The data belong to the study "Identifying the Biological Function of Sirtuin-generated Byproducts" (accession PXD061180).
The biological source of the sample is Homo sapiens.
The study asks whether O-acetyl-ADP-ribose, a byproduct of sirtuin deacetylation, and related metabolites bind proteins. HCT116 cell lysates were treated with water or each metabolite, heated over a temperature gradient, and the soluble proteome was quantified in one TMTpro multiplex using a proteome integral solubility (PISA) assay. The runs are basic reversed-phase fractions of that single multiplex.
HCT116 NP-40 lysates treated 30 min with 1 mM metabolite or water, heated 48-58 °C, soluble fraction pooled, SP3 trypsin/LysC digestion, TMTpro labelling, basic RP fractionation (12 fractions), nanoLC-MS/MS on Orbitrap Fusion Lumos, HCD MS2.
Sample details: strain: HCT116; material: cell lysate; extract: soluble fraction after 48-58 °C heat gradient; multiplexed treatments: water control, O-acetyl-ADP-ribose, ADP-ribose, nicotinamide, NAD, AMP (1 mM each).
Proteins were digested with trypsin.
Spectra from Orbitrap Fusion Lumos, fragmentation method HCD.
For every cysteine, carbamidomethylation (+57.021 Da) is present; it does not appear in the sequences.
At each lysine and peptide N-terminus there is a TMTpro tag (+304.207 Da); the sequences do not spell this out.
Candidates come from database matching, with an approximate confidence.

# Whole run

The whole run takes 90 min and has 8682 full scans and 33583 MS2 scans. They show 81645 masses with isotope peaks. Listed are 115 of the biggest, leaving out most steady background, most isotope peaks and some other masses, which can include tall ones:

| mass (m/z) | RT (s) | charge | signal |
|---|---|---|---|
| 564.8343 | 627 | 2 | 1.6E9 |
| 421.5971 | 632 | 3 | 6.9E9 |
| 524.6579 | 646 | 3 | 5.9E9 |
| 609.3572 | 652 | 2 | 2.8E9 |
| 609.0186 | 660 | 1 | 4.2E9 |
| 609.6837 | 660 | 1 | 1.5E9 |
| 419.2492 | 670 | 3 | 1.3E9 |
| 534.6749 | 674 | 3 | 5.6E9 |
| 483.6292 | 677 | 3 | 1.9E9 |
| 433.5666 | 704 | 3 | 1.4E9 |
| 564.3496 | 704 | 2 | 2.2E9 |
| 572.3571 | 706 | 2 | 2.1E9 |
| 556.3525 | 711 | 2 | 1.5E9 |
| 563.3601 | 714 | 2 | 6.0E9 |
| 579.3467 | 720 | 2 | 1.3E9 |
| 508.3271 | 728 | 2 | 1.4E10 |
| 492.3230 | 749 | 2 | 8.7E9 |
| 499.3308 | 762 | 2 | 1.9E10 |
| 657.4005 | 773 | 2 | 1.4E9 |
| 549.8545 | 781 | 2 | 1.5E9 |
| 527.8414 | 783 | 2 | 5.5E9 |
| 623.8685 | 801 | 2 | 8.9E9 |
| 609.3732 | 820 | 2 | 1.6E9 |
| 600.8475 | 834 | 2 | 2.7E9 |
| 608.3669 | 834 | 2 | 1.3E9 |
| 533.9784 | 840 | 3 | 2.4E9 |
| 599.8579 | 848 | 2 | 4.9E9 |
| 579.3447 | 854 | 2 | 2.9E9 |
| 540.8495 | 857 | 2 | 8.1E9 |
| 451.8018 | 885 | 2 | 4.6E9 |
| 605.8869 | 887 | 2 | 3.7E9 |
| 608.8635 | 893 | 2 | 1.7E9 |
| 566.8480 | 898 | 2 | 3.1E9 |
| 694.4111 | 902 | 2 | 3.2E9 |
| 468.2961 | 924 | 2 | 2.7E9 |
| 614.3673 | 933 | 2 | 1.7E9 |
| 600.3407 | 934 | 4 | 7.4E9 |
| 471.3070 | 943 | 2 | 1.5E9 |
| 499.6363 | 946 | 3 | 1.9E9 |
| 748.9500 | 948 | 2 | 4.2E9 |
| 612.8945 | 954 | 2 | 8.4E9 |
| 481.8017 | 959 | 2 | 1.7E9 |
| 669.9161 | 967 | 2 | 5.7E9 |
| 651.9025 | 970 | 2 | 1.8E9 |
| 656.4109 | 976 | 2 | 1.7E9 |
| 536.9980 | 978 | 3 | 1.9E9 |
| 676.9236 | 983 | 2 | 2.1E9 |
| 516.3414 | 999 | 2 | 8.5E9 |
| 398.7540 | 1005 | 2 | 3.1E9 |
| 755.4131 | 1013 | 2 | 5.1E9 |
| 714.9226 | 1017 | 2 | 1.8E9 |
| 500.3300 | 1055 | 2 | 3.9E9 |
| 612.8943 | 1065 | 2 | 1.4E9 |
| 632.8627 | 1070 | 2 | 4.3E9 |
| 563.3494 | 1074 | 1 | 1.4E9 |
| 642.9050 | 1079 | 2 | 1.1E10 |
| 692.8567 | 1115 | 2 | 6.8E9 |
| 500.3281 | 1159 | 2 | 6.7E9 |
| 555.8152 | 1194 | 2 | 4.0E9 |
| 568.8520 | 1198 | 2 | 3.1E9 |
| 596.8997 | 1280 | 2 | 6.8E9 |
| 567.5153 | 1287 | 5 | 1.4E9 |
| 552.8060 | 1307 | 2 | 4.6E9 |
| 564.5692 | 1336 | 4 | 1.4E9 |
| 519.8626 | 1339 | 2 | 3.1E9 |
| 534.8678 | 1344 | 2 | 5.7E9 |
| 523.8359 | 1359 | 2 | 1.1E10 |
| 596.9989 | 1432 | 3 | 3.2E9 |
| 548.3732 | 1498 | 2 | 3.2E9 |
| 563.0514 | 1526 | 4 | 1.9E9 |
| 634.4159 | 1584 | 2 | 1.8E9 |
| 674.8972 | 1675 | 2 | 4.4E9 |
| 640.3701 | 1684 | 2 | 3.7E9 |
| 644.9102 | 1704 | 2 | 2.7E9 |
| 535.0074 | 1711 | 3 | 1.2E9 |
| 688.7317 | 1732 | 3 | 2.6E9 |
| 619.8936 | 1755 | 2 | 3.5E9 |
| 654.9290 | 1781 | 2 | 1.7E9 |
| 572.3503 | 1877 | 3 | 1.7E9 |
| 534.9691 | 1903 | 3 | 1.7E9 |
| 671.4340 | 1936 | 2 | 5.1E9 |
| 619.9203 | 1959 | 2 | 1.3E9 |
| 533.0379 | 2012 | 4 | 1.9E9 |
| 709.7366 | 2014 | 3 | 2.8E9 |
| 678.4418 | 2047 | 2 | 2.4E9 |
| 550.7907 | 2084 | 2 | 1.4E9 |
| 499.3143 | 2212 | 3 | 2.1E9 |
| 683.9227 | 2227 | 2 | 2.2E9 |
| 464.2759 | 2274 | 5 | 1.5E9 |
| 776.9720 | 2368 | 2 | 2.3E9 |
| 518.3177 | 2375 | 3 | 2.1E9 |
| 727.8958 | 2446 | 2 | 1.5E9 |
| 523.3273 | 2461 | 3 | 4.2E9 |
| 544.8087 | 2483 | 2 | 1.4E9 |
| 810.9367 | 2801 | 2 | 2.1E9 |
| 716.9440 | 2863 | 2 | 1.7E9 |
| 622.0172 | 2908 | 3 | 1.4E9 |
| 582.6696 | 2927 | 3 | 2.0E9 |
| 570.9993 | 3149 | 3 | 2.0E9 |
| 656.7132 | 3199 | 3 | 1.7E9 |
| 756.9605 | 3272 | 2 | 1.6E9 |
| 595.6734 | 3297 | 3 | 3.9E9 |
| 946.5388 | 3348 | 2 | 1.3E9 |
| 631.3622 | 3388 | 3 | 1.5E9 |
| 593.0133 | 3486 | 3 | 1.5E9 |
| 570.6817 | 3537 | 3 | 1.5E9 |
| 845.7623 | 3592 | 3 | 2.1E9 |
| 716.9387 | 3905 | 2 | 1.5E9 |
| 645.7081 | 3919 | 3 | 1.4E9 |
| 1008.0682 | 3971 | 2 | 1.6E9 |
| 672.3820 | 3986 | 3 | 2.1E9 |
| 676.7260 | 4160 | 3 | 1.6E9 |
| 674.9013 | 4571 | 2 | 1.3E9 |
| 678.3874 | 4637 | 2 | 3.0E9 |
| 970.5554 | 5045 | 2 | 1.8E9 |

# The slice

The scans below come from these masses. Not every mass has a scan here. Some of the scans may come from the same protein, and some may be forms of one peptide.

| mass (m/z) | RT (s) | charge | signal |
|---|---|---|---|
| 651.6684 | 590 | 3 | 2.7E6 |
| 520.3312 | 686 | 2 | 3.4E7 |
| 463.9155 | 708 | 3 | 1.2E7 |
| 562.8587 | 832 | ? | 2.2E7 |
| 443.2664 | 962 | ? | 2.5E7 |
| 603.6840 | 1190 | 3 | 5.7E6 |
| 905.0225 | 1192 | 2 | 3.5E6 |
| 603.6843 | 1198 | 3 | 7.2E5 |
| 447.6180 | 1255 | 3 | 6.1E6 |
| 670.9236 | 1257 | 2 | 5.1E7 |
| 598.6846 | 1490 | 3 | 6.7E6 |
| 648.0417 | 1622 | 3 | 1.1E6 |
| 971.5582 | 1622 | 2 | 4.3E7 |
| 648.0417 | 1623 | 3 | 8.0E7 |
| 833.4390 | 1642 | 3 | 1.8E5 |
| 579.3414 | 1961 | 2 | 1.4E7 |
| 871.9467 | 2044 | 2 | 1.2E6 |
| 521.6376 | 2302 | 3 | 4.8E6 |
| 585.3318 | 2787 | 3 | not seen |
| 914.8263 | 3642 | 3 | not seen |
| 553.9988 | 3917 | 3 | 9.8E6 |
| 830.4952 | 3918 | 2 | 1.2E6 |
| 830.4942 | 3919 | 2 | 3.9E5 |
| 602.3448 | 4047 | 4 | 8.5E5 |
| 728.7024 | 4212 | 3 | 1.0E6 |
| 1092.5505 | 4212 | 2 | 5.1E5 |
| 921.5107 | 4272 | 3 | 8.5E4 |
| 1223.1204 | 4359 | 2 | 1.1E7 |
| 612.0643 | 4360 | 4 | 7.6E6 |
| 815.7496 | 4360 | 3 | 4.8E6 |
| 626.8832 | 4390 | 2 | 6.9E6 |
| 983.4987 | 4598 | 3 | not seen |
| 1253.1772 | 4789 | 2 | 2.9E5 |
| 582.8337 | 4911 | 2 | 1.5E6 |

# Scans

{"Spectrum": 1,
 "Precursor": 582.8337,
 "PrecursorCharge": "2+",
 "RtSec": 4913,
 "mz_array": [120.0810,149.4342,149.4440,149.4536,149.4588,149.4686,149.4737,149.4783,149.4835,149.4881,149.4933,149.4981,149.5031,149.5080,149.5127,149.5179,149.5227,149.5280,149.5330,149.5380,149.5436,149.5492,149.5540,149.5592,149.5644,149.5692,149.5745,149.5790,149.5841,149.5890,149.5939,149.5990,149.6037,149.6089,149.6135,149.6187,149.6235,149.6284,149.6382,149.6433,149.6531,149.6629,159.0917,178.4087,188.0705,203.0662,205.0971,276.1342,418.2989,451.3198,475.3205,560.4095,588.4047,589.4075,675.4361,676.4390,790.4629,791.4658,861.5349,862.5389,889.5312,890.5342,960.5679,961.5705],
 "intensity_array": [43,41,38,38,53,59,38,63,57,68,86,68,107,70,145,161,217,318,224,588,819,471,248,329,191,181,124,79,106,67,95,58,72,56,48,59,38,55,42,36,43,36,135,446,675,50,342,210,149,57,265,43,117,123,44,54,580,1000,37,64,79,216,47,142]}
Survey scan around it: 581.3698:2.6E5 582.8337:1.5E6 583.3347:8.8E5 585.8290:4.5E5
Suggested sequence: LGISDVAW 0.99
From: WD repeat-containing protein 5 (WDR5, P61964)
Marked peaks: 205.0971 (y1+ +W); 276.1342 (y2+ +A); 418.2989 (b1+ +L); 475.3205 (b2+ +G); 588.4047 (b3+ +I); 675.4361 (b4+ +S); 790.4629 (b5+ +D); 889.5312 (b6+ +V); 960.5679 (b7+ +A); 560.4095 (a3+); 861.5349 (a6+); 159.0917 (immonium W)

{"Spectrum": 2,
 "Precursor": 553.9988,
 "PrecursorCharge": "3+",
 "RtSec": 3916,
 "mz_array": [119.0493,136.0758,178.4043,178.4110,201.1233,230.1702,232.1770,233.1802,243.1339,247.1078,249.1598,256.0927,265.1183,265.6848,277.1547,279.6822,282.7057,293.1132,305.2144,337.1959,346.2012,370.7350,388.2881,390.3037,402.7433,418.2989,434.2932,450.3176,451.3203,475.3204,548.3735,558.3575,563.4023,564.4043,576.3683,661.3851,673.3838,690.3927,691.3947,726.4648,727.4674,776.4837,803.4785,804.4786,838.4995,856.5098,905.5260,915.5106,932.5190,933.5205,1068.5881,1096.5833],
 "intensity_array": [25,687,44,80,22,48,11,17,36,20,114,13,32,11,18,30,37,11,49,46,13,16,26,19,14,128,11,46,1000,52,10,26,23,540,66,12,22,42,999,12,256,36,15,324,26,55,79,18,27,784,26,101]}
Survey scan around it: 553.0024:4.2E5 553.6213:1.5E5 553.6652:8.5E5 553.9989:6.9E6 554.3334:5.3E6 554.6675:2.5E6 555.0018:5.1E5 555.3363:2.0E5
Suggested sequence: LGTDLEYLK 0.99
From: UDP-N-acetylglucosamine--peptide N-acetylglucosaminyltransferase 110 kDa subunit (OGT, O15294)
Marked peaks: 451.3203 (y1+ +K); 564.4043 (y2+ +L); 282.7057 (y2++); 727.4674 (y3+ +Y); 856.5098 (y4+ +E); 418.2989 (b1+ +L); 475.3204 (b2+ +G); 576.3683 (b3+ +T); 691.3947 (b4+ +D); 804.4786 (b5+ +L); 933.5205 (b6+ +E); 1096.5833 (b7+ +Y); 434.2932 (y1-NH3+); 838.4995 (y4-H2O+); 558.3575 (b3-H2O+); 673.3838 (b4-H2O+); 915.5106 (b6-H2O+); 390.3037 (a1+); 548.3735 (a3+); 776.4837 (a5+); 905.5260 (a6+); 1068.5881 (a7+); 243.1339 (internal-LE); 249.1598 (internal-YL-CO); 265.1183 (internal-EY-CO); 277.1547 (internal-YL); 293.1132 (internal-EY); 136.0758 (immonium Y); 305.2144 (whole tag)

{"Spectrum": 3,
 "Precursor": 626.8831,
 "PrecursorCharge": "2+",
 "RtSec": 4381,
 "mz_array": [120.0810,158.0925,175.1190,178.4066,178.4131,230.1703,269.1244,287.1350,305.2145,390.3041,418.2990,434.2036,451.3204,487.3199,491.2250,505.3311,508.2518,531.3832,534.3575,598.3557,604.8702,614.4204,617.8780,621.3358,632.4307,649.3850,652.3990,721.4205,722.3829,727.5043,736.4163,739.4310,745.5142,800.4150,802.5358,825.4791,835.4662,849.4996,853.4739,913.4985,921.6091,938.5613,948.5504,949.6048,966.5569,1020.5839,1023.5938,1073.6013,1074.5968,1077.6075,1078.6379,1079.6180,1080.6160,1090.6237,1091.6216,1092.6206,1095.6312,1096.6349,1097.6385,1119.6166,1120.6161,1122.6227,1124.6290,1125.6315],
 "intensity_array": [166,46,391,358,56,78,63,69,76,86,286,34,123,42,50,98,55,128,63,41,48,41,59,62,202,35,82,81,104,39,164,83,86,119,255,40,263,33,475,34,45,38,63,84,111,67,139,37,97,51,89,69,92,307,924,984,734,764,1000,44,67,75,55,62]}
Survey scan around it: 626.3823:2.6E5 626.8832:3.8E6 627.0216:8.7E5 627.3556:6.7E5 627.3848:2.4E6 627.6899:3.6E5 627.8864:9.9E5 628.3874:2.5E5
Suggested sequence: LLTLGFER 0.99
From: Copper homeostasis protein cutC homolog (CUTC, Q9NTM9)
Marked peaks: 175.1190 (y1+ +R); 508.2518 (y4+ +GFE); 621.3358 (y5+ +L); 722.3829 (y6+ +T); 835.4662 (y7+ +L); 418.2990 (b1+ +L); 531.3832 (b2+ +L); 632.4307 (b3+ +T); 745.5142 (b4+ +L); 802.5358 (b5+ +G); 949.6048 (b6+ +F); 1078.6379 (b7+ +E); 158.0925 (y1-NH3+); 287.1350 (y2-NH3+); 434.2036 (y3-NH3+); 491.2250 (y4-NH3+); 614.4204 (b3-H2O+); 727.5043 (b4-H2O+); 390.3041 (a1+); 921.6091 (a6+); 617.8780 (p-H2O++); 120.0810 (immonium F); 305.2145 (whole tag)

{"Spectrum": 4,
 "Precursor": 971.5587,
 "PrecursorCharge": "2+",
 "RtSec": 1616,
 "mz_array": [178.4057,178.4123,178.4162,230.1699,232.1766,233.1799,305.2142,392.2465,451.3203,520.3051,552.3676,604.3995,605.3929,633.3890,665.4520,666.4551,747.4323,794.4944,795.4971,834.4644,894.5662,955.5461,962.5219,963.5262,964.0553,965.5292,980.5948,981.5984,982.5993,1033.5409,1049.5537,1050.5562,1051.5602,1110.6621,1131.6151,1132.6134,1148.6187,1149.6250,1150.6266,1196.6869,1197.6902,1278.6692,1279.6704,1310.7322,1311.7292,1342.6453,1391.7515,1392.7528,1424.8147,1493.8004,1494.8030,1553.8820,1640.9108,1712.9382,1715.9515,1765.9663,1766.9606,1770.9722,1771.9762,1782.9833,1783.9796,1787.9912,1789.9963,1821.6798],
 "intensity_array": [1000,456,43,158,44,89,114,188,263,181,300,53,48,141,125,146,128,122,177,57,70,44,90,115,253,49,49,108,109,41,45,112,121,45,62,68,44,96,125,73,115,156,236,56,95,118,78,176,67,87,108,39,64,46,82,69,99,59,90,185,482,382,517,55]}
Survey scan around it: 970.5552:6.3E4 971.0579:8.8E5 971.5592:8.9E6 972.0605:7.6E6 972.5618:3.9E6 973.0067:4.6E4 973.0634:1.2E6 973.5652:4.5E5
Suggested sequence: SQLNSQSVEITK 0.99
From: General vesicular transport factor p115 (USO1, O60763)
Marked peaks: 451.3203 (y1+ +K); 552.3676 (y2+ +T); 665.4520 (y3+ +I); 794.4944 (y4+ +E); 980.5948 (y6+ +SV); 392.2465 (b1+ +S); 520.3051 (b2+ +Q); 633.3890 (b3+ +L); 747.4323 (b4+ +N); 834.4644 (b5+ +S); 962.5219 (b6+ +Q); 1049.5537 (b7+ +S); 1148.6187 (b8+ +V); 605.3929 (a3+); 305.2142 (whole tag)

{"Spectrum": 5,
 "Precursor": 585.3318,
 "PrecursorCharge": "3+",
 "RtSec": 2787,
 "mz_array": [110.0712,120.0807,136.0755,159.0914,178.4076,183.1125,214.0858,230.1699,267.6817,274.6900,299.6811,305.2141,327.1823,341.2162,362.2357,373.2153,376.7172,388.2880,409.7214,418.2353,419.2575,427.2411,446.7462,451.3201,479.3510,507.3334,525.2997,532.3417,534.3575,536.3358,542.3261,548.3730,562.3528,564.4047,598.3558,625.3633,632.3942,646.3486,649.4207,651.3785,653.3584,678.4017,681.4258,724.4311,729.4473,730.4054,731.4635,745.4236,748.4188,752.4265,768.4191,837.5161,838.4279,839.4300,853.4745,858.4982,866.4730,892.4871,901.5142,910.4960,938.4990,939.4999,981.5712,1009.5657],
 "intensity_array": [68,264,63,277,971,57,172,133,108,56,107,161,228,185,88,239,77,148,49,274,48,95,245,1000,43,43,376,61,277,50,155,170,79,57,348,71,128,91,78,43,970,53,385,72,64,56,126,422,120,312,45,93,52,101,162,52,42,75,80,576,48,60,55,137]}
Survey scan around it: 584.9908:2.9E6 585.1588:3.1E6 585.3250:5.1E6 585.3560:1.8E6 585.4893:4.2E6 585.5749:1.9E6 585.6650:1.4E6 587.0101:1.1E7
Suggested sequence: GYQVTGVFM[+15.9949]K 0.99
From: Mitochondrial tRNA-specific 2-thiouridylase 1 (TRMU, O75648)
Marked peaks: 451.3201 (y1+ +K); 598.3558 (y2+ +M[+15.9949]); 299.6811 (y2++); 745.4236 (y3+ +F); 373.2153 (y3++); 901.5142 (y5+ +GV); 362.2357 (b1+ +G); 525.2997 (b2+ +Y); 653.3584 (b3+ +Q); 752.4265 (b4+ +V); 853.4745 (b5+ +T); 910.4960 (b6+ +G); 1009.5657 (b7+ +V); 534.3575 (y2-CH4SO+); 267.6817 (y2-CH4SO++); 681.4258 (y3-CH4SO+); 341.2162 (y3-CH4SO++); 837.5161 (y5-CH4SO+); 892.4871 (b6-H2O+); 625.3633 (a3+); 724.4311 (a4+); 981.5712 (a7+); 120.0807 (immonium F); 136.0755 (immonium Y); 305.2141 (whole tag)

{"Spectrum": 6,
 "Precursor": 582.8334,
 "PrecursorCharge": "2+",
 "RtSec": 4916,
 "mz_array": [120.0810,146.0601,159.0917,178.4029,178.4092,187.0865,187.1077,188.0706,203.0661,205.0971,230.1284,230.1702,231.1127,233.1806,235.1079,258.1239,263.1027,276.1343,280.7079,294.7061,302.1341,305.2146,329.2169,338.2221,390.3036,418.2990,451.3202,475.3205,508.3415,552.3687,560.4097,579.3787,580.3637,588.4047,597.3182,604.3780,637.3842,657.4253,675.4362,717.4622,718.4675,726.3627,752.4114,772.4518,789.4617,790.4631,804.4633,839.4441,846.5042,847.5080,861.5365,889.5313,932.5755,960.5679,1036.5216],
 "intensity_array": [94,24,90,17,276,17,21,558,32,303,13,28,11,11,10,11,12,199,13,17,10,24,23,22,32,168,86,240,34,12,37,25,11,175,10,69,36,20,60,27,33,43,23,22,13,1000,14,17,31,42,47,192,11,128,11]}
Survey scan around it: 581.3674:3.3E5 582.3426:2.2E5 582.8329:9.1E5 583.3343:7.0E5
The same precursor as scan 1 and at about the same time. Shared peaks include that scan's b2+, b3+, b4+, b5+, b6+, b7+, y1+ and y2+.
Suggested sequence: LGISDVAW 0.99
From: WD repeat-containing protein 5 (WDR5, P61964)
Marked peaks: 205.0971 (y1+ +W); 276.1343 (y2+ +A); 418.2990 (b1+ +L); 475.3205 (b2+ +G); 588.4047 (b3+ +I); 675.4362 (b4+ +S); 790.4631 (b5+ +D); 889.5313 (b6+ +V); 960.5679 (b7+ +A); 187.0865 (y1-H2O+); 258.1239 (y2-H2O+); 657.4253 (b4-H2O+); 772.4518 (b5-H2O+); 390.3036 (a1+); 560.4097 (a3+); 861.5365 (a6+); 932.5755 (a7+); 203.0661 (internal-SD); 302.1341 (internal-SDV); 159.0917 (immonium W); 305.2146 (whole tag)

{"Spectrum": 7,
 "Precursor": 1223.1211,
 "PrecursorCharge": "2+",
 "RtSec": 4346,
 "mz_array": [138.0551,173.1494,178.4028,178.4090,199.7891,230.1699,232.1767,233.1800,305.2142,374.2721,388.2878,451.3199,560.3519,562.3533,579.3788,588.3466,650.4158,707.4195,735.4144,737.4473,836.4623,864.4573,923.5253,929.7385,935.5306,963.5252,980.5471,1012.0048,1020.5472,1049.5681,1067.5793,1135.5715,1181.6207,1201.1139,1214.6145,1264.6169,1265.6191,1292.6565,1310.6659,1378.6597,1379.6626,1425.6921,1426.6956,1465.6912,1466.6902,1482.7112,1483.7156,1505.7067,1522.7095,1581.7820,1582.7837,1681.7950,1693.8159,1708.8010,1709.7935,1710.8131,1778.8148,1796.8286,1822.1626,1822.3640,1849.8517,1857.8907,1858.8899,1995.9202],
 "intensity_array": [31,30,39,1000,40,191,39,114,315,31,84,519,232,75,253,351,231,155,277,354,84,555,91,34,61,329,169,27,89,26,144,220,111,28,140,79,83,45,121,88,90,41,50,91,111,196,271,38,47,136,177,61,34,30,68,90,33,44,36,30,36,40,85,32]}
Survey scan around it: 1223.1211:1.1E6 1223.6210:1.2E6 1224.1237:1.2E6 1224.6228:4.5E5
Suggested sequence: PWFEVGDENSGWSAQK 0.99
From: General vesicular transport factor p115 (USO1, O60763)
Marked peaks: 451.3199 (y1+ +K); 579.3788 (y2+ +Q); 650.4158 (y3+ +A); 737.4473 (y4+ +S); 923.5253 (y5+ +W); 980.5471 (y6+ +G); 1067.5793 (y7+ +S); 1181.6207 (y8+ +N); 1310.6659 (y9+ +E); 1425.6921 (y10+ +D); 1482.7112 (y11+ +G); 1581.7820 (y12+ +V); 1710.8131 (y13+ +E); 1857.8907 (y14+ +F); 588.3466 (b2+ +PW); 735.4144 (b3+ +F); 864.4573 (b4+ +E); 963.5252 (b5+ +V); 1020.5472 (b6+ +G); 1135.5715 (b7+ +D); 1264.6169 (b8+ +E); 1378.6597 (b9+ +N); 1465.6912 (b10+ +S); 1522.7095 (b11+ +G); 1708.8010 (b12+ +W); 562.3533 (y2-NH3+); 1049.5681 (y7-H2O+); 1292.6565 (y9-H2O+); 374.2721 (a1+); 560.3519 (a2+); 707.4195 (a3+); 836.4623 (a4+); 935.5306 (a5+); 1214.6145 (p-NH3++); 305.2142 (whole tag); 1265.6191 (b8+ 13C); 1379.6626 (b9+ 13C); 1426.6956 (y10+ 13C); 1466.6902 (b10+ 13C); 1483.7156 (y11+ 13C); 1582.7837 (y12+ 13C); 1858.8899 (y14+ 13C)

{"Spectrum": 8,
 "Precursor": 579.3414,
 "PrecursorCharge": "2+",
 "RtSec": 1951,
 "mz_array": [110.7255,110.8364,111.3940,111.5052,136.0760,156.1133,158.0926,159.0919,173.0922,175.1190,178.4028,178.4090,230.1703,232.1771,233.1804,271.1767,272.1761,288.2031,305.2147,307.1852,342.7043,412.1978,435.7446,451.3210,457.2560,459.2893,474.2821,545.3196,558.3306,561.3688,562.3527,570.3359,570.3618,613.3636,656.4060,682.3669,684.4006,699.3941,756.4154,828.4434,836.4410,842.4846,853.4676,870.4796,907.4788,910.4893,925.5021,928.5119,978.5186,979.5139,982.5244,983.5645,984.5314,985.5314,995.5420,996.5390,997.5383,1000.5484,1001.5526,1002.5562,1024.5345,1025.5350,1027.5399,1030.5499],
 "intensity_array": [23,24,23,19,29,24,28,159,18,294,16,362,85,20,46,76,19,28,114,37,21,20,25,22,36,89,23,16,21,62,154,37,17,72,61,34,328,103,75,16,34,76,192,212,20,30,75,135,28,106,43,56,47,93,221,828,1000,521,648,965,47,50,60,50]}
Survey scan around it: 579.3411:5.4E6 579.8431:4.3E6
Suggested sequence: PGPGAWLR 0.99
From: GDH/6PGL endoplasmic bifunctional protein (H6PD, O95479)
Marked peaks: 175.1190 (y1+ +R); 288.2031 (y2+ +L); 474.2821 (y3+ +W); 545.3196 (y4+ +A); 699.3941 (y6+ +PG); 756.4154 (y7+ +G); 459.2893 (b2+ +PG); 613.3636 (b4+ +PG); 684.4006 (b5+ +A); 870.4796 (b6+ +W); 983.5645 (b7+ +L); 158.0926 (y1-NH3+); 271.1767 (y2-NH3+); 457.2560 (y3-NH3+); 682.3669 (y6-NH3+); 656.4060 (a5+); 842.4846 (a6+); 570.3359 (p-H2O++); 412.1978 (internal-PGAW); 159.0919 (immonium W); 305.2147 (whole tag)

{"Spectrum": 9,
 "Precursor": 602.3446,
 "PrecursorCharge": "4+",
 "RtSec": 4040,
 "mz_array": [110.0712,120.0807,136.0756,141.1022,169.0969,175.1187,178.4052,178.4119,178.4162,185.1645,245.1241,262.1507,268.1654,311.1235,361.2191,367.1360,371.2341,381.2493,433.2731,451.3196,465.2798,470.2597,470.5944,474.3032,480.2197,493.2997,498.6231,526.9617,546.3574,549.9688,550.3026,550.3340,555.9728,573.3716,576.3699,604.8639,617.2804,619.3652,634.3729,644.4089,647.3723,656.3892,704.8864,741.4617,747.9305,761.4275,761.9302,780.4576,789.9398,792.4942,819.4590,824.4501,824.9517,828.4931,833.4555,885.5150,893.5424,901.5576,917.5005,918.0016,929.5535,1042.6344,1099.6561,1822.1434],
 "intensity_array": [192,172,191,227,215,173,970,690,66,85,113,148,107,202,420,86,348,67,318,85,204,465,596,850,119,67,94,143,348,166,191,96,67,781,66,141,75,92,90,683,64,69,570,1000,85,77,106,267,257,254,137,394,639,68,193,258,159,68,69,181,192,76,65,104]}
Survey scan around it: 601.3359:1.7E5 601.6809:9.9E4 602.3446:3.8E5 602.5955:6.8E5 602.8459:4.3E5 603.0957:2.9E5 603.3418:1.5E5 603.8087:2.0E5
Suggested sequence: QLVFHIGHGDLGSPAVLVSR 0.99
From: GDH/6PGL endoplasmic bifunctional protein (H6PD, O95479)
Marked peaks: 175.1187 (y1+ +R); 262.1507 (y2+ +S); 361.2191 (y3+ +V); 474.3032 (y4+ +L); 573.3716 (y5+ +V); 644.4089 (y6+ +A); 741.4617 (y7+ +P); 371.2341 (y7++); 828.4931 (y8+ +S); 885.5150 (y9+ +G); 433.2731 (b1+ +Q); 546.3574 (b2+ +L); 792.4942 (b4+ +VF); 929.5535 (b5+ +H); 465.2798 (b5++); 1042.6344 (b6+ +I); 1099.6561 (b7+ +G); 550.3340 (b7++); 647.3723 (b9++ +HG); 704.8864 (b10++ +D); 470.2597 (b10+++); 761.4275 (b11++ +L); 789.9398 (b12++ +G); 526.9617 (b12+++); 833.4555 (b13++ +S); 555.9728 (b13+++); 917.5005 (b15++ +PA); 245.1241 (y2-NH3+); 824.4501 (b13-H2O++); 901.5576 (a5+); 141.1022 (internal-PA-CO); 169.0969 (internal-PA); 268.1654 (internal-PAV); 367.1360 (internal-GHGD); 381.2493 (internal-PAVL); 110.0712 (immonium H); 120.0807 (immonium F); 470.5944 (b10+++ 13C); 761.9302 (b11++ 13C); 824.9517 (b13-H2O++ 13C)

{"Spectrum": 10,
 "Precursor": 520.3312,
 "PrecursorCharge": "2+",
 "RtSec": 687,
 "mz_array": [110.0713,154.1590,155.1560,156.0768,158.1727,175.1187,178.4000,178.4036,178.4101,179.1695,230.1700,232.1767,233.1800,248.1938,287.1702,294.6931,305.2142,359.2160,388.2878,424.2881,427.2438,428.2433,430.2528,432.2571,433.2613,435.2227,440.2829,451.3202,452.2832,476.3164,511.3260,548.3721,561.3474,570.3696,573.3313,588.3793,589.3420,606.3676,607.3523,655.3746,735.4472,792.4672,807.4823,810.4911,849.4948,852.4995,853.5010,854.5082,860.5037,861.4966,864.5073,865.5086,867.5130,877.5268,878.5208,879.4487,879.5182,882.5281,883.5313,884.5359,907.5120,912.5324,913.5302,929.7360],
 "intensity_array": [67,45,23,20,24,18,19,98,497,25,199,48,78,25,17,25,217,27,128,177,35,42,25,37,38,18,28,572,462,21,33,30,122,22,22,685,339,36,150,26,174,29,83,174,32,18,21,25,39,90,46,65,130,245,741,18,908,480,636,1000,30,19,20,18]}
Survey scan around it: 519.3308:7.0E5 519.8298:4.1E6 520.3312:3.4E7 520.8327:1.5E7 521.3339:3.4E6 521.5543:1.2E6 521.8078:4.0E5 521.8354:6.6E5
Suggested sequence: unidentified

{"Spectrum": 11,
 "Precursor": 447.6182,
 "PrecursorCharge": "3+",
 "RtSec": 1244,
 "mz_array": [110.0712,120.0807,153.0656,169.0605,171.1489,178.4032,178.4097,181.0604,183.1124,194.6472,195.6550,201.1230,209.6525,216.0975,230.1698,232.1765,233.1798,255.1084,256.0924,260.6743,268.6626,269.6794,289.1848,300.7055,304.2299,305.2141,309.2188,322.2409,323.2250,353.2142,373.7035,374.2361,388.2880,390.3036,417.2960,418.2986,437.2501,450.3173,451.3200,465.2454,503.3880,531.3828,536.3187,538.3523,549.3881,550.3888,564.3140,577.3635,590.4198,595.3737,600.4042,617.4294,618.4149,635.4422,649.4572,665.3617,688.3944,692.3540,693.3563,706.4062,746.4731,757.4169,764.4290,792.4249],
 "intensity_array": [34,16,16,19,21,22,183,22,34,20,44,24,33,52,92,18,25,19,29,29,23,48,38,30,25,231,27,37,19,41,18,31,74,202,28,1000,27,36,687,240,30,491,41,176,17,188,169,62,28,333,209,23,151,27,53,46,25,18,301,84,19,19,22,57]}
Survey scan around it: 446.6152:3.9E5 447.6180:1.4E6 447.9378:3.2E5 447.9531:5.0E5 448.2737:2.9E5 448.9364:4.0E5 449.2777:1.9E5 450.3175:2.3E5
Suggested sequence: ILSQGSK 0.99
From: General vesicular transport factor p115 (USO1, O60763)
Marked peaks: 451.3200 (y1+ +K); 538.3523 (y2+ +S); 269.6794 (y2++); 595.3737 (y3+ +G); 418.2986 (b1+ +I); 531.3828 (b2+ +L); 618.4149 (b3+ +S); 746.4731 (b4+ +Q); 260.6743 (y2-H2O++); 577.3635 (y3-H2O+); 289.1848 (y3-H2O++); 706.4062 (y4-NH3+); 353.2142 (y4-H2O++); 600.4042 (b3-H2O+); 390.3036 (a1+); 503.3880 (a2+); 590.4198 (a3+); 183.1124 (internal-LS-H2O); 201.1230 (internal-LS); 216.0975 (internal-SQ); 305.2141 (whole tag)

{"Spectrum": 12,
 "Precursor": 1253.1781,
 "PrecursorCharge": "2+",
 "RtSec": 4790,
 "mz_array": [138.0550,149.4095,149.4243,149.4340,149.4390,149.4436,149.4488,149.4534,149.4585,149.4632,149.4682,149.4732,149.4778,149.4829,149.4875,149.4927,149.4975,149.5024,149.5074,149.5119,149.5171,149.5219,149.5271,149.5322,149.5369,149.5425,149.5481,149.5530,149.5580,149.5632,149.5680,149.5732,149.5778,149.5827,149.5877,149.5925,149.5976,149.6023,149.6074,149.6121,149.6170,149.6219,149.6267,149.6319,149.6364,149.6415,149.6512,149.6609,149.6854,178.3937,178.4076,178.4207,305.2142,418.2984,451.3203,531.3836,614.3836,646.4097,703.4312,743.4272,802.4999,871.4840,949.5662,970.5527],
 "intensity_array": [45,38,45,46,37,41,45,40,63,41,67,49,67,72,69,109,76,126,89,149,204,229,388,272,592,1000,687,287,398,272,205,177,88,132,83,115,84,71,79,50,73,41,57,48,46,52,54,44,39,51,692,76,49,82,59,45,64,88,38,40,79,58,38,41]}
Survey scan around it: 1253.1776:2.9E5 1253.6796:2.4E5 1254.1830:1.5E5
Suggested sequence: ILDGVFSGNAEQVQEYK 0.90
From: Phosphorylase b kinase regulatory subunit alpha, skeletal muscle isoform (PHKA1, P46020)
Marked peaks: 451.3203 (y1+ +K); 614.3836 (y2+ +Y); 743.4272 (y3+ +E); 871.4840 (y4+ +Q); 970.5527 (y5+ +V); 418.2984 (b1+ +I); 531.3836 (b2+ +L); 646.4097 (b3+ +D); 703.4312 (b4+ +G); 802.4999 (b5+ +V); 949.5662 (b6+ +F); 305.2142 (whole tag)

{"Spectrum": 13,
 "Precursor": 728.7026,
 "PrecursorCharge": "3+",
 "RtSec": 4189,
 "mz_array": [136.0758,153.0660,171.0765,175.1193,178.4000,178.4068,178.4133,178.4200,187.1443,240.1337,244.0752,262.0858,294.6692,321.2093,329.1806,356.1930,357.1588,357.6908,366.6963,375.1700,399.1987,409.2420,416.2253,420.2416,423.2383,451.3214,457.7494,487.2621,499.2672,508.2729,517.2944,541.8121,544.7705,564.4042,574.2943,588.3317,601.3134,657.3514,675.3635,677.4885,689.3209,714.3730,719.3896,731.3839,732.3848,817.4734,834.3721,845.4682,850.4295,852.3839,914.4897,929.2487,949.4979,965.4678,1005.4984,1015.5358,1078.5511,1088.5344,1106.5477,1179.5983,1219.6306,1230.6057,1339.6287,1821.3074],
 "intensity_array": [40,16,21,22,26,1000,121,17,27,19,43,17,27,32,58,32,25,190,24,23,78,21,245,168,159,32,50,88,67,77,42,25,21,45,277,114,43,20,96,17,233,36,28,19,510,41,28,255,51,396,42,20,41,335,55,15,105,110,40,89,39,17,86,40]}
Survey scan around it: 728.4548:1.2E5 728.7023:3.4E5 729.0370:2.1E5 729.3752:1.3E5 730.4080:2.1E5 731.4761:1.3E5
Suggested sequence: DPASGICTLLYDSAPSGR 0.99
From: Phosphorylase b kinase regulatory subunit alpha, skeletal muscle isoform (PHKA1, P46020)
Marked peaks: 175.1193 (y1+ +R); 416.2253 (y4+ +PSG); 487.2621 (y5+ +A); 574.2943 (y6+ +S); 689.3209 (y7+ +D); 852.3839 (y8+ +Y); 965.4678 (y9+ +L); 1078.5511 (y10+ +L); 1179.5983 (y11+ +T); 1339.6287 (y12+ +C); 420.2416 (b1+ +D); 517.2944 (b2+ +P); 588.3317 (b3+ +A); 675.3635 (b4+ +S); 732.3848 (b5+ +G); 845.4682 (b6+ +I); 1005.4984 (b7+ +C); 1106.5477 (b8+ +T); 1219.6306 (b9+ +L); 399.1987 (y4-NH3+); 834.3721 (y8-H2O+); 657.3514 (b4-H2O+); 714.3730 (b5-H2O+); 1088.5344 (b8-H2O+); 817.4734 (a6+); 244.0752 (internal-CT-H2O); 262.0858 (internal-CT); 329.1806 (internal-ASGI); 357.1588 (internal-ICT-H2O); 375.1700 (internal-ICT); 136.0758 (immonium Y)

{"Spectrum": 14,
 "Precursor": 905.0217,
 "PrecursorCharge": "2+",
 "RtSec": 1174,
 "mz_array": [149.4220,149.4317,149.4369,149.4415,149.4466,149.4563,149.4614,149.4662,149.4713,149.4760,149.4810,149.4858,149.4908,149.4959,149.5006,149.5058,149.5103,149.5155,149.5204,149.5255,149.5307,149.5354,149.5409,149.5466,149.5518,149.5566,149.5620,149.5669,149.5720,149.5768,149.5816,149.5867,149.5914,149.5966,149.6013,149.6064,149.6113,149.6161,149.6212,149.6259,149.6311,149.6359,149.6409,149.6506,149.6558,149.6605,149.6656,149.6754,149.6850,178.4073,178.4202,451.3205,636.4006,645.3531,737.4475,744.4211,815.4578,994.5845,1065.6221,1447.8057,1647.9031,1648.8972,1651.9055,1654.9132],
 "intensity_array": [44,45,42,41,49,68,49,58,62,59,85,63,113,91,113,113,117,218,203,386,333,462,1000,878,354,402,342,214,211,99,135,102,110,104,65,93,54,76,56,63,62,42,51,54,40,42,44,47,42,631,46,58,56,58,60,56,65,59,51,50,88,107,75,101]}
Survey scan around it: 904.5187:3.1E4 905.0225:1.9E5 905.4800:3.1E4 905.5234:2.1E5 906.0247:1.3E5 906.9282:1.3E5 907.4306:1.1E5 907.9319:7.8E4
Suggested sequence: GPGEVAGTVTGQK 0.90
From: N(6)-adenosine-methyltransferase catalytic subunit METTL3 (METTL3, Q86U44)
Marked peaks: 451.3205 (y1+ +K); 636.4006 (y3+ +GQ); 737.4475 (y4+ +T); 994.5845 (y7+ +GTV); 1065.6221 (y8+ +A); 1447.8057 (y12+); 645.3531 (b4+); 744.4211 (b5+ +V); 815.4578 (b6+ +A)

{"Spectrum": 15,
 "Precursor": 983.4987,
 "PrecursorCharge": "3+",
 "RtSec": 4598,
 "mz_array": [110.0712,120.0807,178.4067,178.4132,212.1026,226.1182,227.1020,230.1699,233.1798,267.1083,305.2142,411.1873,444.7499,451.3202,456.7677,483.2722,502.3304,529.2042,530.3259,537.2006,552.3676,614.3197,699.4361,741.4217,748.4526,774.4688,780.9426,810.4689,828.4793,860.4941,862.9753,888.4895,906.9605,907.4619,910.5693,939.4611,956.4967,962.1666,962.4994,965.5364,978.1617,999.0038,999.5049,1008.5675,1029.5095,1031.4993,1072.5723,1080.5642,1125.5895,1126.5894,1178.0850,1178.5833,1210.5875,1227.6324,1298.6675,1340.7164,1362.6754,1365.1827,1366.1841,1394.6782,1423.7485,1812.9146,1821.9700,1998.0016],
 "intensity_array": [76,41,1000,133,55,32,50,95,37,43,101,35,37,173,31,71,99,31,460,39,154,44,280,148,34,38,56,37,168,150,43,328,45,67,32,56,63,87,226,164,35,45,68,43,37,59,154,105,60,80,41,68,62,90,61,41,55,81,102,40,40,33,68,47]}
Suggested sequence: PQPNFPSPEYM[+15.9949]IFDHEFTK 0.99
From: General vesicular transport factor p115 (USO1, O60763)
Marked peaks: 451.3202 (y1+ +K); 552.3676 (y2+ +T); 699.4361 (y3+ +F); 828.4793 (y4+ +E); 965.5364 (y5+ +H); 483.2722 (y5++); 1080.5642 (y6+ +D); 1227.6324 (y7+ +F); 614.3197 (y7++); 1340.7164 (y8+ +I); 530.3259 (b2+ +PQ); 741.4217 (b4+ +PN); 888.4895 (b5+ +F); 1072.5723 (b7+ +PS); 1298.6675 (b9+ +PE); 810.4689 (y4-H2O+); 1423.7485 (y9-CH4SO+); 1812.9146 (y12-CH4SO+); 502.3304 (a2+); 860.4941 (a5+); 962.1666 (p-CH4SO+++); 212.1026 (internal-PN); 226.1182 (internal-QP); 227.1020 (internal-PE); 267.1083 (internal-HE); 411.1873 (internal-PSPE); 529.2042 (internal-FDHE); 537.2006 (internal-PEYM[+15.9949]); 110.0712 (immonium H); 120.0807 (immonium F); 305.2142 (whole tag); 962.4994 (p-CH4SO+++ 13C)

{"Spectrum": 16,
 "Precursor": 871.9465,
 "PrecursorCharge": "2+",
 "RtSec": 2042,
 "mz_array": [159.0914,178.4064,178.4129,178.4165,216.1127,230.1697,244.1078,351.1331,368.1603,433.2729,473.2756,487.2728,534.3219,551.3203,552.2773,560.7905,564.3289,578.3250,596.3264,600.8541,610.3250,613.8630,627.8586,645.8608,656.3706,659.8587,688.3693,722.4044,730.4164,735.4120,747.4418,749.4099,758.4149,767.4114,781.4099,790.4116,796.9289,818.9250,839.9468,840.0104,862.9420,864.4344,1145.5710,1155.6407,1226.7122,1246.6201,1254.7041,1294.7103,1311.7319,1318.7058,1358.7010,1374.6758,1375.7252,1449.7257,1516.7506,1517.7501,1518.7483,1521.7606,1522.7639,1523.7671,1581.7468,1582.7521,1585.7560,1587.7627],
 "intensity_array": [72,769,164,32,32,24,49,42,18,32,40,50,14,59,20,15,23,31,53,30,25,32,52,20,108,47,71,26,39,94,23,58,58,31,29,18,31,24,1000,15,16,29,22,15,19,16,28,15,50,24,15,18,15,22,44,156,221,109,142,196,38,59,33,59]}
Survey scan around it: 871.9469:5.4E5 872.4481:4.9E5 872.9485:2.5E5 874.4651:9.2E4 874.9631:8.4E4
Suggested sequence: QTGRPEM[+15.9949]VVGWY 0.90
From: 26S proteasome non-ATPase regulatory subunit 14 (PSMD14, O00487)
Marked peaks: 368.1603 (y2+ +WY); 433.2729 (b1+ +Q); 534.3219 (b2+ +T); 747.4418 (b4+ +GR); 487.2728 (b6++ +PE); 560.7905 (b7++ +M[+15.9949]); 610.3250 (b8++ +V); 1318.7058 (b9+ +V); 659.8587 (b9++); 1375.7252 (b10+ +G); 688.3693 (b10++); 781.4099 (b11++ +W); 1145.5710 (y10-CH4SO+); 1246.6201 (y11-CH4SO+); 730.4164 (b4-NH3+); 552.2773 (b7-NH3++); 1155.6407 (b8-CH4SO+); 1254.7041 (b9-CH4SO+); 1311.7319 (b10-CH4SO+); 1358.7010 (b10-NH3+); 839.9468 (p-CH4SO++); 862.9420 (p-H2O++); 159.0914 (immonium W)

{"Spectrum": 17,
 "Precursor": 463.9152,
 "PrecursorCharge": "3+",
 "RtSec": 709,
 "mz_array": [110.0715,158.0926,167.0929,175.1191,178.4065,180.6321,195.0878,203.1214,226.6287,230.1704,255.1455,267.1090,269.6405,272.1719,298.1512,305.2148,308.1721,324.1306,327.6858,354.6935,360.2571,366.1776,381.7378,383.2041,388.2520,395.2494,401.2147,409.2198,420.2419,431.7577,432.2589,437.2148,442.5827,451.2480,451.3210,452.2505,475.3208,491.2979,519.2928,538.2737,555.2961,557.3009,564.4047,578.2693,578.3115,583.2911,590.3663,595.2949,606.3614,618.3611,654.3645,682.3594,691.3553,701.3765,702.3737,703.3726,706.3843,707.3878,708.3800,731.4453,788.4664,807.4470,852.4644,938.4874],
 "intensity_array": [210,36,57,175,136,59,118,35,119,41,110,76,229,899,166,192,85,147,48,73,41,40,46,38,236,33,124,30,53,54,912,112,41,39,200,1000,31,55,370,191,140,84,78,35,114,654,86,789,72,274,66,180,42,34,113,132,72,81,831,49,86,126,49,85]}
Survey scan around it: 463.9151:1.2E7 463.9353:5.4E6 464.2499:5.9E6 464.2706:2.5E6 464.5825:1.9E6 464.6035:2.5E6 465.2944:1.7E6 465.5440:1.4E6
Suggested sequence: M[+15.9949]MVLGHEPR 0.99
From: 26S proteasome non-ATPase regulatory subunit 14 (PSMD14, O00487)
Marked peaks: 175.1191 (y1+ +R); 272.1719 (y2+ +P); 401.2147 (y3+ +E); 538.2737 (y4+ +H); 269.6405 (y4++); 595.2949 (y5+ +G); 298.1512 (y5++); 708.3800 (y6+ +L); 354.6935 (y6++); 807.4470 (y7+ +V); 938.4874 (y8+ +M); 452.2505 (b1+ +M[+15.9949]); 583.2911 (b2+ +M); 682.3594 (b3+ +V); 852.4644 (b5+ +LG); 158.0926 (y1-NH3+); 255.1455 (y2-NH3+); 383.2041 (y3-H2O+); 578.2693 (y5-NH3+); 691.3553 (y6-NH3+); 519.2928 (b2-CH4SO+); 618.3611 (b3-CH4SO+); 731.4453 (b4-CH4SO+); 788.4664 (b5-CH4SO+); 555.2961 (a2+); 654.3645 (a3+); 442.5827 (p-CH4SO+++); 167.0929 (internal-GH-CO); 195.0878 (internal-GH); 267.1090 (internal-HE); 308.1721 (internal-LGH); 324.1306 (internal-GHE); 437.2148 (internal-LGHE); 110.0715 (immonium H); 305.2148 (whole tag)

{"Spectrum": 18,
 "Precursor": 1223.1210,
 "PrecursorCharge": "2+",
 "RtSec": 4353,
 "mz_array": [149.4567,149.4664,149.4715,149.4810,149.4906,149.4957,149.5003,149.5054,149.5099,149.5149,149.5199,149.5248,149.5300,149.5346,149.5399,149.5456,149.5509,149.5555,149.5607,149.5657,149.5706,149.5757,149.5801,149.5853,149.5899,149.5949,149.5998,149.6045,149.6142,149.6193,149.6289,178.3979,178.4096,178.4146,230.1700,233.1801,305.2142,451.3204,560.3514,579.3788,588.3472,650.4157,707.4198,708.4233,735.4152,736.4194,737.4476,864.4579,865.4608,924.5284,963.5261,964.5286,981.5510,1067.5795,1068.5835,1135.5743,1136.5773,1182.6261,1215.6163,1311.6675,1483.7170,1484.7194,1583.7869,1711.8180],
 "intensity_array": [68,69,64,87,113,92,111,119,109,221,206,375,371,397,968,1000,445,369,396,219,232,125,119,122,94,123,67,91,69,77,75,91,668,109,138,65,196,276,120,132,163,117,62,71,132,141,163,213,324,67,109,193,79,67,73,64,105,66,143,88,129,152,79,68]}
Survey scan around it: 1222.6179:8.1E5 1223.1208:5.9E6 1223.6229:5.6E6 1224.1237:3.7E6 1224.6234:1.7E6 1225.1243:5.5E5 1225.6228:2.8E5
Same precursor as scan 7 and at about the same time. Shared peaks include scan 7's b4+, b5+, b7+, y1+, y2+, y3+, y4+ and y7+.
Suggested sequence: PWFEVGDENSGWSAQK 0.90
From: General vesicular transport factor p115 (USO1, O60763)
Marked peaks: 451.3204 (y1+ +K); 579.3788 (y2+ +Q); 650.4157 (y3+ +A); 737.4476 (y4+ +S); 1067.5795 (y7+ +SGW); 588.3472 (b2+ +PW); 735.4152 (b3+ +F); 864.4579 (b4+ +E); 963.5261 (b5+ +V); 1135.5743 (b7+ +GD); 560.3514 (a2+); 707.4198 (a3+); 305.2142 (whole tag); 1068.5835 (y7+ 13C)

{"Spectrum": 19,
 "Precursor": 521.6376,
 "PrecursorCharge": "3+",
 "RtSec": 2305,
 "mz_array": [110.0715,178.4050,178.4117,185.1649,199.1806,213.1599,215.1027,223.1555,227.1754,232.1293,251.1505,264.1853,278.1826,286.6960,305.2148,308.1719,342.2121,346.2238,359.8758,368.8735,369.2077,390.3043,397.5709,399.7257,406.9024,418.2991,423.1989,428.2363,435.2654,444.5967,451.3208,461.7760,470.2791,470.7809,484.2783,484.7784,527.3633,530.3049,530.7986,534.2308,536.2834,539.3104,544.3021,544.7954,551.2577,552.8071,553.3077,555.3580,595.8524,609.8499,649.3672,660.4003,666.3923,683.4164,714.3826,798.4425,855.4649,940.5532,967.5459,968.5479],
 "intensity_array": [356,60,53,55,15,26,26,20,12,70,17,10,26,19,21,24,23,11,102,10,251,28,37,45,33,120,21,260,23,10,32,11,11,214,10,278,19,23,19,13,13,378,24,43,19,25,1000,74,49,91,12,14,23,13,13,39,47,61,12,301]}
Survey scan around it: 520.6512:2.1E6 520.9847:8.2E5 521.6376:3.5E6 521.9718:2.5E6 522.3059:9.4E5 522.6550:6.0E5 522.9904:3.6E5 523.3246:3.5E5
Suggested sequence: IHQDGIHILVN 0.99
From: UDP-N-acetylglucosamine--peptide N-acetylglucosaminyltransferase 110 kDa subunit (OGT, O15294)
Marked peaks: 232.1293 (y2+ +VN); 418.2991 (b1+ +I); 555.3580 (b2+ +H); 278.1826 (b2++); 683.4164 (b3+ +Q); 342.2121 (b3++); 798.4425 (b4+ +D); 399.7257 (b4++); 855.4649 (b5+ +G); 428.2363 (b5++); 968.5479 (b6+ +I); 484.7784 (b6++); 553.3077 (b7++ +H); 609.8499 (b8++ +I); 666.3923 (b9++ +L); 215.1027 (y2-NH3+); 544.3021 (b7-H2O++); 544.7954 (b7-NH3++); 390.3043 (a1+); 527.3633 (a2+); 940.5532 (a6+); 185.1649 (internal-LV-CO); 199.1806 (internal-IL-CO); 213.1599 (internal-LV); 223.1555 (internal-IH-CO); 227.1754 (internal-IL); 251.1505 (internal-IH); 308.1719 (internal-GIH); 423.1989 (internal-DGIH); 110.0715 (immonium H); 305.2148 (whole tag)

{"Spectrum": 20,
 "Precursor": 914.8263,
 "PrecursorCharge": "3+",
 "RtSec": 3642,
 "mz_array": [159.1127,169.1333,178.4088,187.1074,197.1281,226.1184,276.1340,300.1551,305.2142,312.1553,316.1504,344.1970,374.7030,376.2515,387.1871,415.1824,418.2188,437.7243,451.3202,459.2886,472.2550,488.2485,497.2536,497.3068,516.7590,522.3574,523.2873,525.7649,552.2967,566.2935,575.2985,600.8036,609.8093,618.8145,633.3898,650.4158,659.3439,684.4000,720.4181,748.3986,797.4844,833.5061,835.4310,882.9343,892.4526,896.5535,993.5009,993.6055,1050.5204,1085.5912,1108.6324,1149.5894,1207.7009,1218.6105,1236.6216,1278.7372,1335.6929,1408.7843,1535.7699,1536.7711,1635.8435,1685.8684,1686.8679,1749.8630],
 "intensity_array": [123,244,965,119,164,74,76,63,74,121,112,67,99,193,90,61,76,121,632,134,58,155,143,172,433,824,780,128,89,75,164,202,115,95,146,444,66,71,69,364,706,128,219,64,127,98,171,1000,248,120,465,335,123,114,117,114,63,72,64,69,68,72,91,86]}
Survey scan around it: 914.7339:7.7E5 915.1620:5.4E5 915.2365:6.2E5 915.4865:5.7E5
Suggested sequence: AM[+15.9949]PQSGTGVSVEAVDPVFQAK 0.99
From: 26S proteasome non-ATPase regulatory subunit 14 (PSMD14, O00487)
Marked peaks: 451.3202 (y1+ +K); 522.3574 (y2+ +A); 650.4158 (y3+ +Q); 797.4844 (y4+ +F); 896.5535 (y5+ +V); 993.6055 (y6+ +P); 497.3068 (y6++); 1108.6324 (y7+ +D); 1207.7009 (y8+ +V); 1278.7372 (y9+ +A); 376.2515 (b1+ +A); 523.2873 (b2+ +M[+15.9949]); 748.3986 (b4+ +PQ); 835.4310 (b5+ +S); 892.4526 (b6+ +G); 993.5009 (b7+ +T); 1050.5204 (b8+ +G); 1149.5894 (b9+ +V); 1236.6216 (b10+ +S); 1335.6929 (b11+ +V); 1535.7699 (b13+ +EA); 1749.8630 (b15+ +VD); 633.3898 (y3-NH3+); 459.2886 (b2-CH4SO+); 684.4000 (b4-CH4SO+); 1085.5912 (b9-CH4SO+); 1218.6105 (b10-H2O+); 1685.8684 (b15-CH4SO+); 159.1127 (internal-VS-CO); 169.1333 (internal-PV-CO); 187.1074 (internal-VS); 197.1281 (internal-PV); 226.1184 (internal-PQ); 276.1340 (internal-FQ); 300.1551 (internal-VEA); 312.1553 (internal-VDP); 316.1504 (internal-SVE); 344.1970 (internal-PVF); 387.1871 (internal-SVEA); 415.1824 (internal-EAVD); 472.2550 (internal-PVFQ); 305.2142 (whole tag); 1536.7711 (b13+ 13C); 1686.8679 (b15-CH4SO+ 13C)

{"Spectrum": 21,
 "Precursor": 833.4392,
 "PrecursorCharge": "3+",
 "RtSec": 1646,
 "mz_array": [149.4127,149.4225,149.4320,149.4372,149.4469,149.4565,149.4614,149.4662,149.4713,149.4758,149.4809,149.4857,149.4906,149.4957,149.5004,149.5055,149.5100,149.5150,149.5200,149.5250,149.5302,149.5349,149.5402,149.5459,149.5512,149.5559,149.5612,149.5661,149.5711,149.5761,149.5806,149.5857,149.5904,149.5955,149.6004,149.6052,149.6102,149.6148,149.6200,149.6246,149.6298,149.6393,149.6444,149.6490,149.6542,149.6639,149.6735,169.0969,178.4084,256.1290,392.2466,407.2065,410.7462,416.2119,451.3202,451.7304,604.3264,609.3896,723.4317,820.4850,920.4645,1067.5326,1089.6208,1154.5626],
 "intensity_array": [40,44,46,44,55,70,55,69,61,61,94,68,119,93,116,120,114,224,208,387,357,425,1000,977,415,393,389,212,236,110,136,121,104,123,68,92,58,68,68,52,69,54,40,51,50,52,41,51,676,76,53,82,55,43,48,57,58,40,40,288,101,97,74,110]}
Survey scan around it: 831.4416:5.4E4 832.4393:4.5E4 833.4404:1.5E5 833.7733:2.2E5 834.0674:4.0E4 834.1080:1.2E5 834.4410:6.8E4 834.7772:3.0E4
Suggested sequence: SPDASSAFSPASPATPNGTK 0.90
From: mRNA export factor GLE1 (GLE1, Q53GS7)
Marked peaks: 451.3202 (y1+ +K); 609.3896 (y3+ +GT); 723.4317 (y4+ +N); 820.4850 (y5+ +P); 410.7462 (y5++); 1089.6208 (y8+ +PAT); 392.2466 (b1+ +S); 604.3264 (b3+ +PD); 920.4645 (b7+); 1067.5326 (b8+ +F); 1154.5626 (b9+ +S)

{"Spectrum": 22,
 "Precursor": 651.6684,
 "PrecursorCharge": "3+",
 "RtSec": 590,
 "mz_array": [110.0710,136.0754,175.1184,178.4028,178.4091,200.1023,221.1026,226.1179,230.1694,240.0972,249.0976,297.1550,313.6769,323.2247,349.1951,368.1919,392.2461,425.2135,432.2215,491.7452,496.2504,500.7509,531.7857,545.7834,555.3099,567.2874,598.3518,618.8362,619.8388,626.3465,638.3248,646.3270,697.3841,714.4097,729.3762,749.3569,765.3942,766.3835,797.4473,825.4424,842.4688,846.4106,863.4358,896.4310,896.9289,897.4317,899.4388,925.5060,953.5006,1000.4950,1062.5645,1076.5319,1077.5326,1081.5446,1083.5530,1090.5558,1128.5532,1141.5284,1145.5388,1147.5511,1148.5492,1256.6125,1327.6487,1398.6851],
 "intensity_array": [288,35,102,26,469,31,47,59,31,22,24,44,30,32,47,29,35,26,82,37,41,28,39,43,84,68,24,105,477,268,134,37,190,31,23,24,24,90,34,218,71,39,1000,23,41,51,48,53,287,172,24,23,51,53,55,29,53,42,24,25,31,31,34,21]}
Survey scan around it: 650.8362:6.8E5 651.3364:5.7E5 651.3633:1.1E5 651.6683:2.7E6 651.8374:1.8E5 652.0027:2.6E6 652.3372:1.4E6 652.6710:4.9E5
Suggested sequence: SYAAQQHPQAAASYR 0.99
From: RNA-binding protein 14 (RBM14, Q96PK6)
Marked peaks: 175.1184 (y1+ +R); 425.2135 (y3+ +SY); 496.2504 (y4+ +A); 567.2874 (y5+ +A); 638.3248 (y6+ +A); 766.3835 (y7+ +Q); 863.4358 (y8+ +P); 432.2215 (y8++); 1000.4950 (y9+ +H); 500.7509 (y9++); 1128.5532 (y10+ +Q); 1256.6125 (y11+ +Q); 1327.6487 (y12+ +A); 1398.6851 (y13+ +A); 392.2461 (b1+ +S); 555.3099 (b2+ +Y); 626.3465 (b3+ +A); 697.3841 (b4+ +A); 825.4424 (b5+ +Q); 953.5006 (b6+ +Q); 1090.5558 (b7+ +H); 545.7834 (b7++); 729.3762 (b11++); 749.3569 (y7-NH3+); 846.4106 (y8-NH3+); 491.7452 (y9-H2O++); 598.3518 (a3+); 797.4473 (a5+); 925.5060 (a6+); 1062.5645 (a7+); 200.1023 (internal-AQ); 226.1179 (internal-PQ); 297.1550 (internal-PQA); 368.1919 (internal-PQAA); 110.0710 (immonium H); 136.0754 (immonium Y)

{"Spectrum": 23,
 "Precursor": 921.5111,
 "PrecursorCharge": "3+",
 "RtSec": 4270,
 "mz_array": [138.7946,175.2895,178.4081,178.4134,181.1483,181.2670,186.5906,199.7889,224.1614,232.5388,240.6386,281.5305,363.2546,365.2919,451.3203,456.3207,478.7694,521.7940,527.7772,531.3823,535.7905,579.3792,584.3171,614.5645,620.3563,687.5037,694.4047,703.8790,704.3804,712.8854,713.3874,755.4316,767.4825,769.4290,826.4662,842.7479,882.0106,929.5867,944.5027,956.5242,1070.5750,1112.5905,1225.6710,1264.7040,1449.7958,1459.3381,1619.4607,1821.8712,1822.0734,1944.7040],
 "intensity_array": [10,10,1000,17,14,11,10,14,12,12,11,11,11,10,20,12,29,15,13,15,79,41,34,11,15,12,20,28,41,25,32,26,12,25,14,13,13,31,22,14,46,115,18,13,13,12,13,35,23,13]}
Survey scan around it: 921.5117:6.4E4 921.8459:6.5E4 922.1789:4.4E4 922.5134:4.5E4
Suggested sequence: ILCHQNPVTGLLPASYDQK 0.99
From: Phosphorylase b kinase regulatory subunit alpha, skeletal muscle isoform (PHKA1, P46020)
Marked peaks: 451.3203 (y1+ +K); 579.3792 (y2+ +Q); 694.4047 (y3+ +D); 944.5027 (y5+ +SY); 1112.5905 (y7+ +PA); 1225.6710 (y8+ +L); 531.3823 (b2+ +IL); 956.5242 (b5+ +CHQ); 478.7694 (b5++); 1070.5750 (b6+ +N); 535.7905 (b6++); 584.3171 (b7++ +P); 712.8854 (b10++ +VTG); 769.4290 (b11++ +L); 703.8790 (b10-H2O++); 704.3804 (b10-H2O++ 13C); 713.3874 (b10++ 13C)

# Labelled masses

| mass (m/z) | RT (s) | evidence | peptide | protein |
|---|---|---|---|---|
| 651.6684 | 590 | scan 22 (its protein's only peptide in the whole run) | SYAAQQHPQAAASYR | RBM14 (rests on one peptide) |
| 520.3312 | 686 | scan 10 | not assigned | - |
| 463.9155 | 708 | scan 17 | M[+15.9949]MVLGHEPR | PSMD14 |
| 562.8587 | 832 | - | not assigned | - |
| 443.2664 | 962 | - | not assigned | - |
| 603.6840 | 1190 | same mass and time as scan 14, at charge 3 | GPGEVAGTVTGQK | METTL3 |
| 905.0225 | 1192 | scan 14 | GPGEVAGTVTGQK | METTL3 |
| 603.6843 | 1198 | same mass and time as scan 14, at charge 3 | GPGEVAGTVTGQK | METTL3 |
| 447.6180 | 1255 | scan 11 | ILSQGSK | USO1 |
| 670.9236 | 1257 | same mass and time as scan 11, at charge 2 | ILSQGSK | USO1 |
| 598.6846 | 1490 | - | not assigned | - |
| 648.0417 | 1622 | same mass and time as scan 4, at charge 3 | SQLNSQSVEITK | USO1 |
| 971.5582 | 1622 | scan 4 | SQLNSQSVEITK | USO1 |
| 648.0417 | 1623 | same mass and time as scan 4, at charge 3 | SQLNSQSVEITK | USO1 |
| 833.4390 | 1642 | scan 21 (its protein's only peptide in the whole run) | SPDASSAFSPASPATPNGTK | GLE1 (rests on one peptide) |
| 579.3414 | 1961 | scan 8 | PGPGAWLR | H6PD |
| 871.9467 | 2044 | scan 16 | QTGRPEM[+15.9949]VVGWY | PSMD14 |
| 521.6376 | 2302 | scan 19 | IHQDGIHILVN | OGT |
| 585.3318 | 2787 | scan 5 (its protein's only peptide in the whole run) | GYQVTGVFM[+15.9949]K | TRMU (rests on one peptide) |
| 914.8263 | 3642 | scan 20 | AM[+15.9949]PQSGTGVSVEAVDPVFQAK | PSMD14 |
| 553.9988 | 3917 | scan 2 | LGTDLEYLK | OGT |
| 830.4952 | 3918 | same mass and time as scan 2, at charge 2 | LGTDLEYLK | OGT |
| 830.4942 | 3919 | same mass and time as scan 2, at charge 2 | LGTDLEYLK | OGT |
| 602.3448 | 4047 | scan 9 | QLVFHIGHGDLGSPAVLVSR | H6PD |
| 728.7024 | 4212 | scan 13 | DPASGICTLLYDSAPSGR | PHKA1 |
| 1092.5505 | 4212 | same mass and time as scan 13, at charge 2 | DPASGICTLLYDSAPSGR | PHKA1 |
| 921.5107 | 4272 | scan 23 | ILCHQNPVTGLLPASYDQK | PHKA1 |
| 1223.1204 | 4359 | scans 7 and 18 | PWFEVGDENSGWSAQK | USO1 |
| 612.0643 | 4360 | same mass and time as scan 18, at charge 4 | PWFEVGDENSGWSAQK | USO1 |
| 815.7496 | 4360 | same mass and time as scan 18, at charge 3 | PWFEVGDENSGWSAQK | USO1 |
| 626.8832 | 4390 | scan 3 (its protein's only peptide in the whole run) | LLTLGFER | CUTC (rests on one peptide) |
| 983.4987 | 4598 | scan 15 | PQPNFPSPEYM[+15.9949]IFDHEFTK | USO1 |
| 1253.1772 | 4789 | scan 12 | ILDGVFSGNAEQVQEYK | PHKA1 |
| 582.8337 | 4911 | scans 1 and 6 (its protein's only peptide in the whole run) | LGISDVAW | WDR5 (rests on one peptide) |

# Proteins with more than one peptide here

- Scans 2 and 19: 2 peptides of UDP-N-acetylglucosamine--peptide N-acetylglucosaminyltransferase 110 kDa subunit (OGT, O15294). These scans cover residues 628-638 and 983-991 of its 1046 residues.
- Scans 4, 7, 11, 15 and 18: 4 peptides of General vesicular transport factor p115 (USO1, O60763). These scans cover residues 261-276, 481-487, 597-615 and 799-810 of its 962 residues.
- Scans 8 and 9: 2 peptides of GDH/6PGL endoplasmic bifunctional protein (H6PD, O95479). These scans cover residues 162-169 and 397-416 of its 791 residues.
- Scans 12, 13 and 23: 3 peptides of Phosphorylase b kinase regulatory subunit alpha, skeletal muscle isoform (PHKA1, P46020). These scans cover residues 22-40, 336-352 and 1179-1196 of its 1223 residues.
- Scans 16, 17 and 20: 3 peptides of 26S proteasome non-ATPase regulatory subunit 14 (PSMD14, O00487). These scans cover residues 74-94, 101-112 and 167-175 of its 310 residues.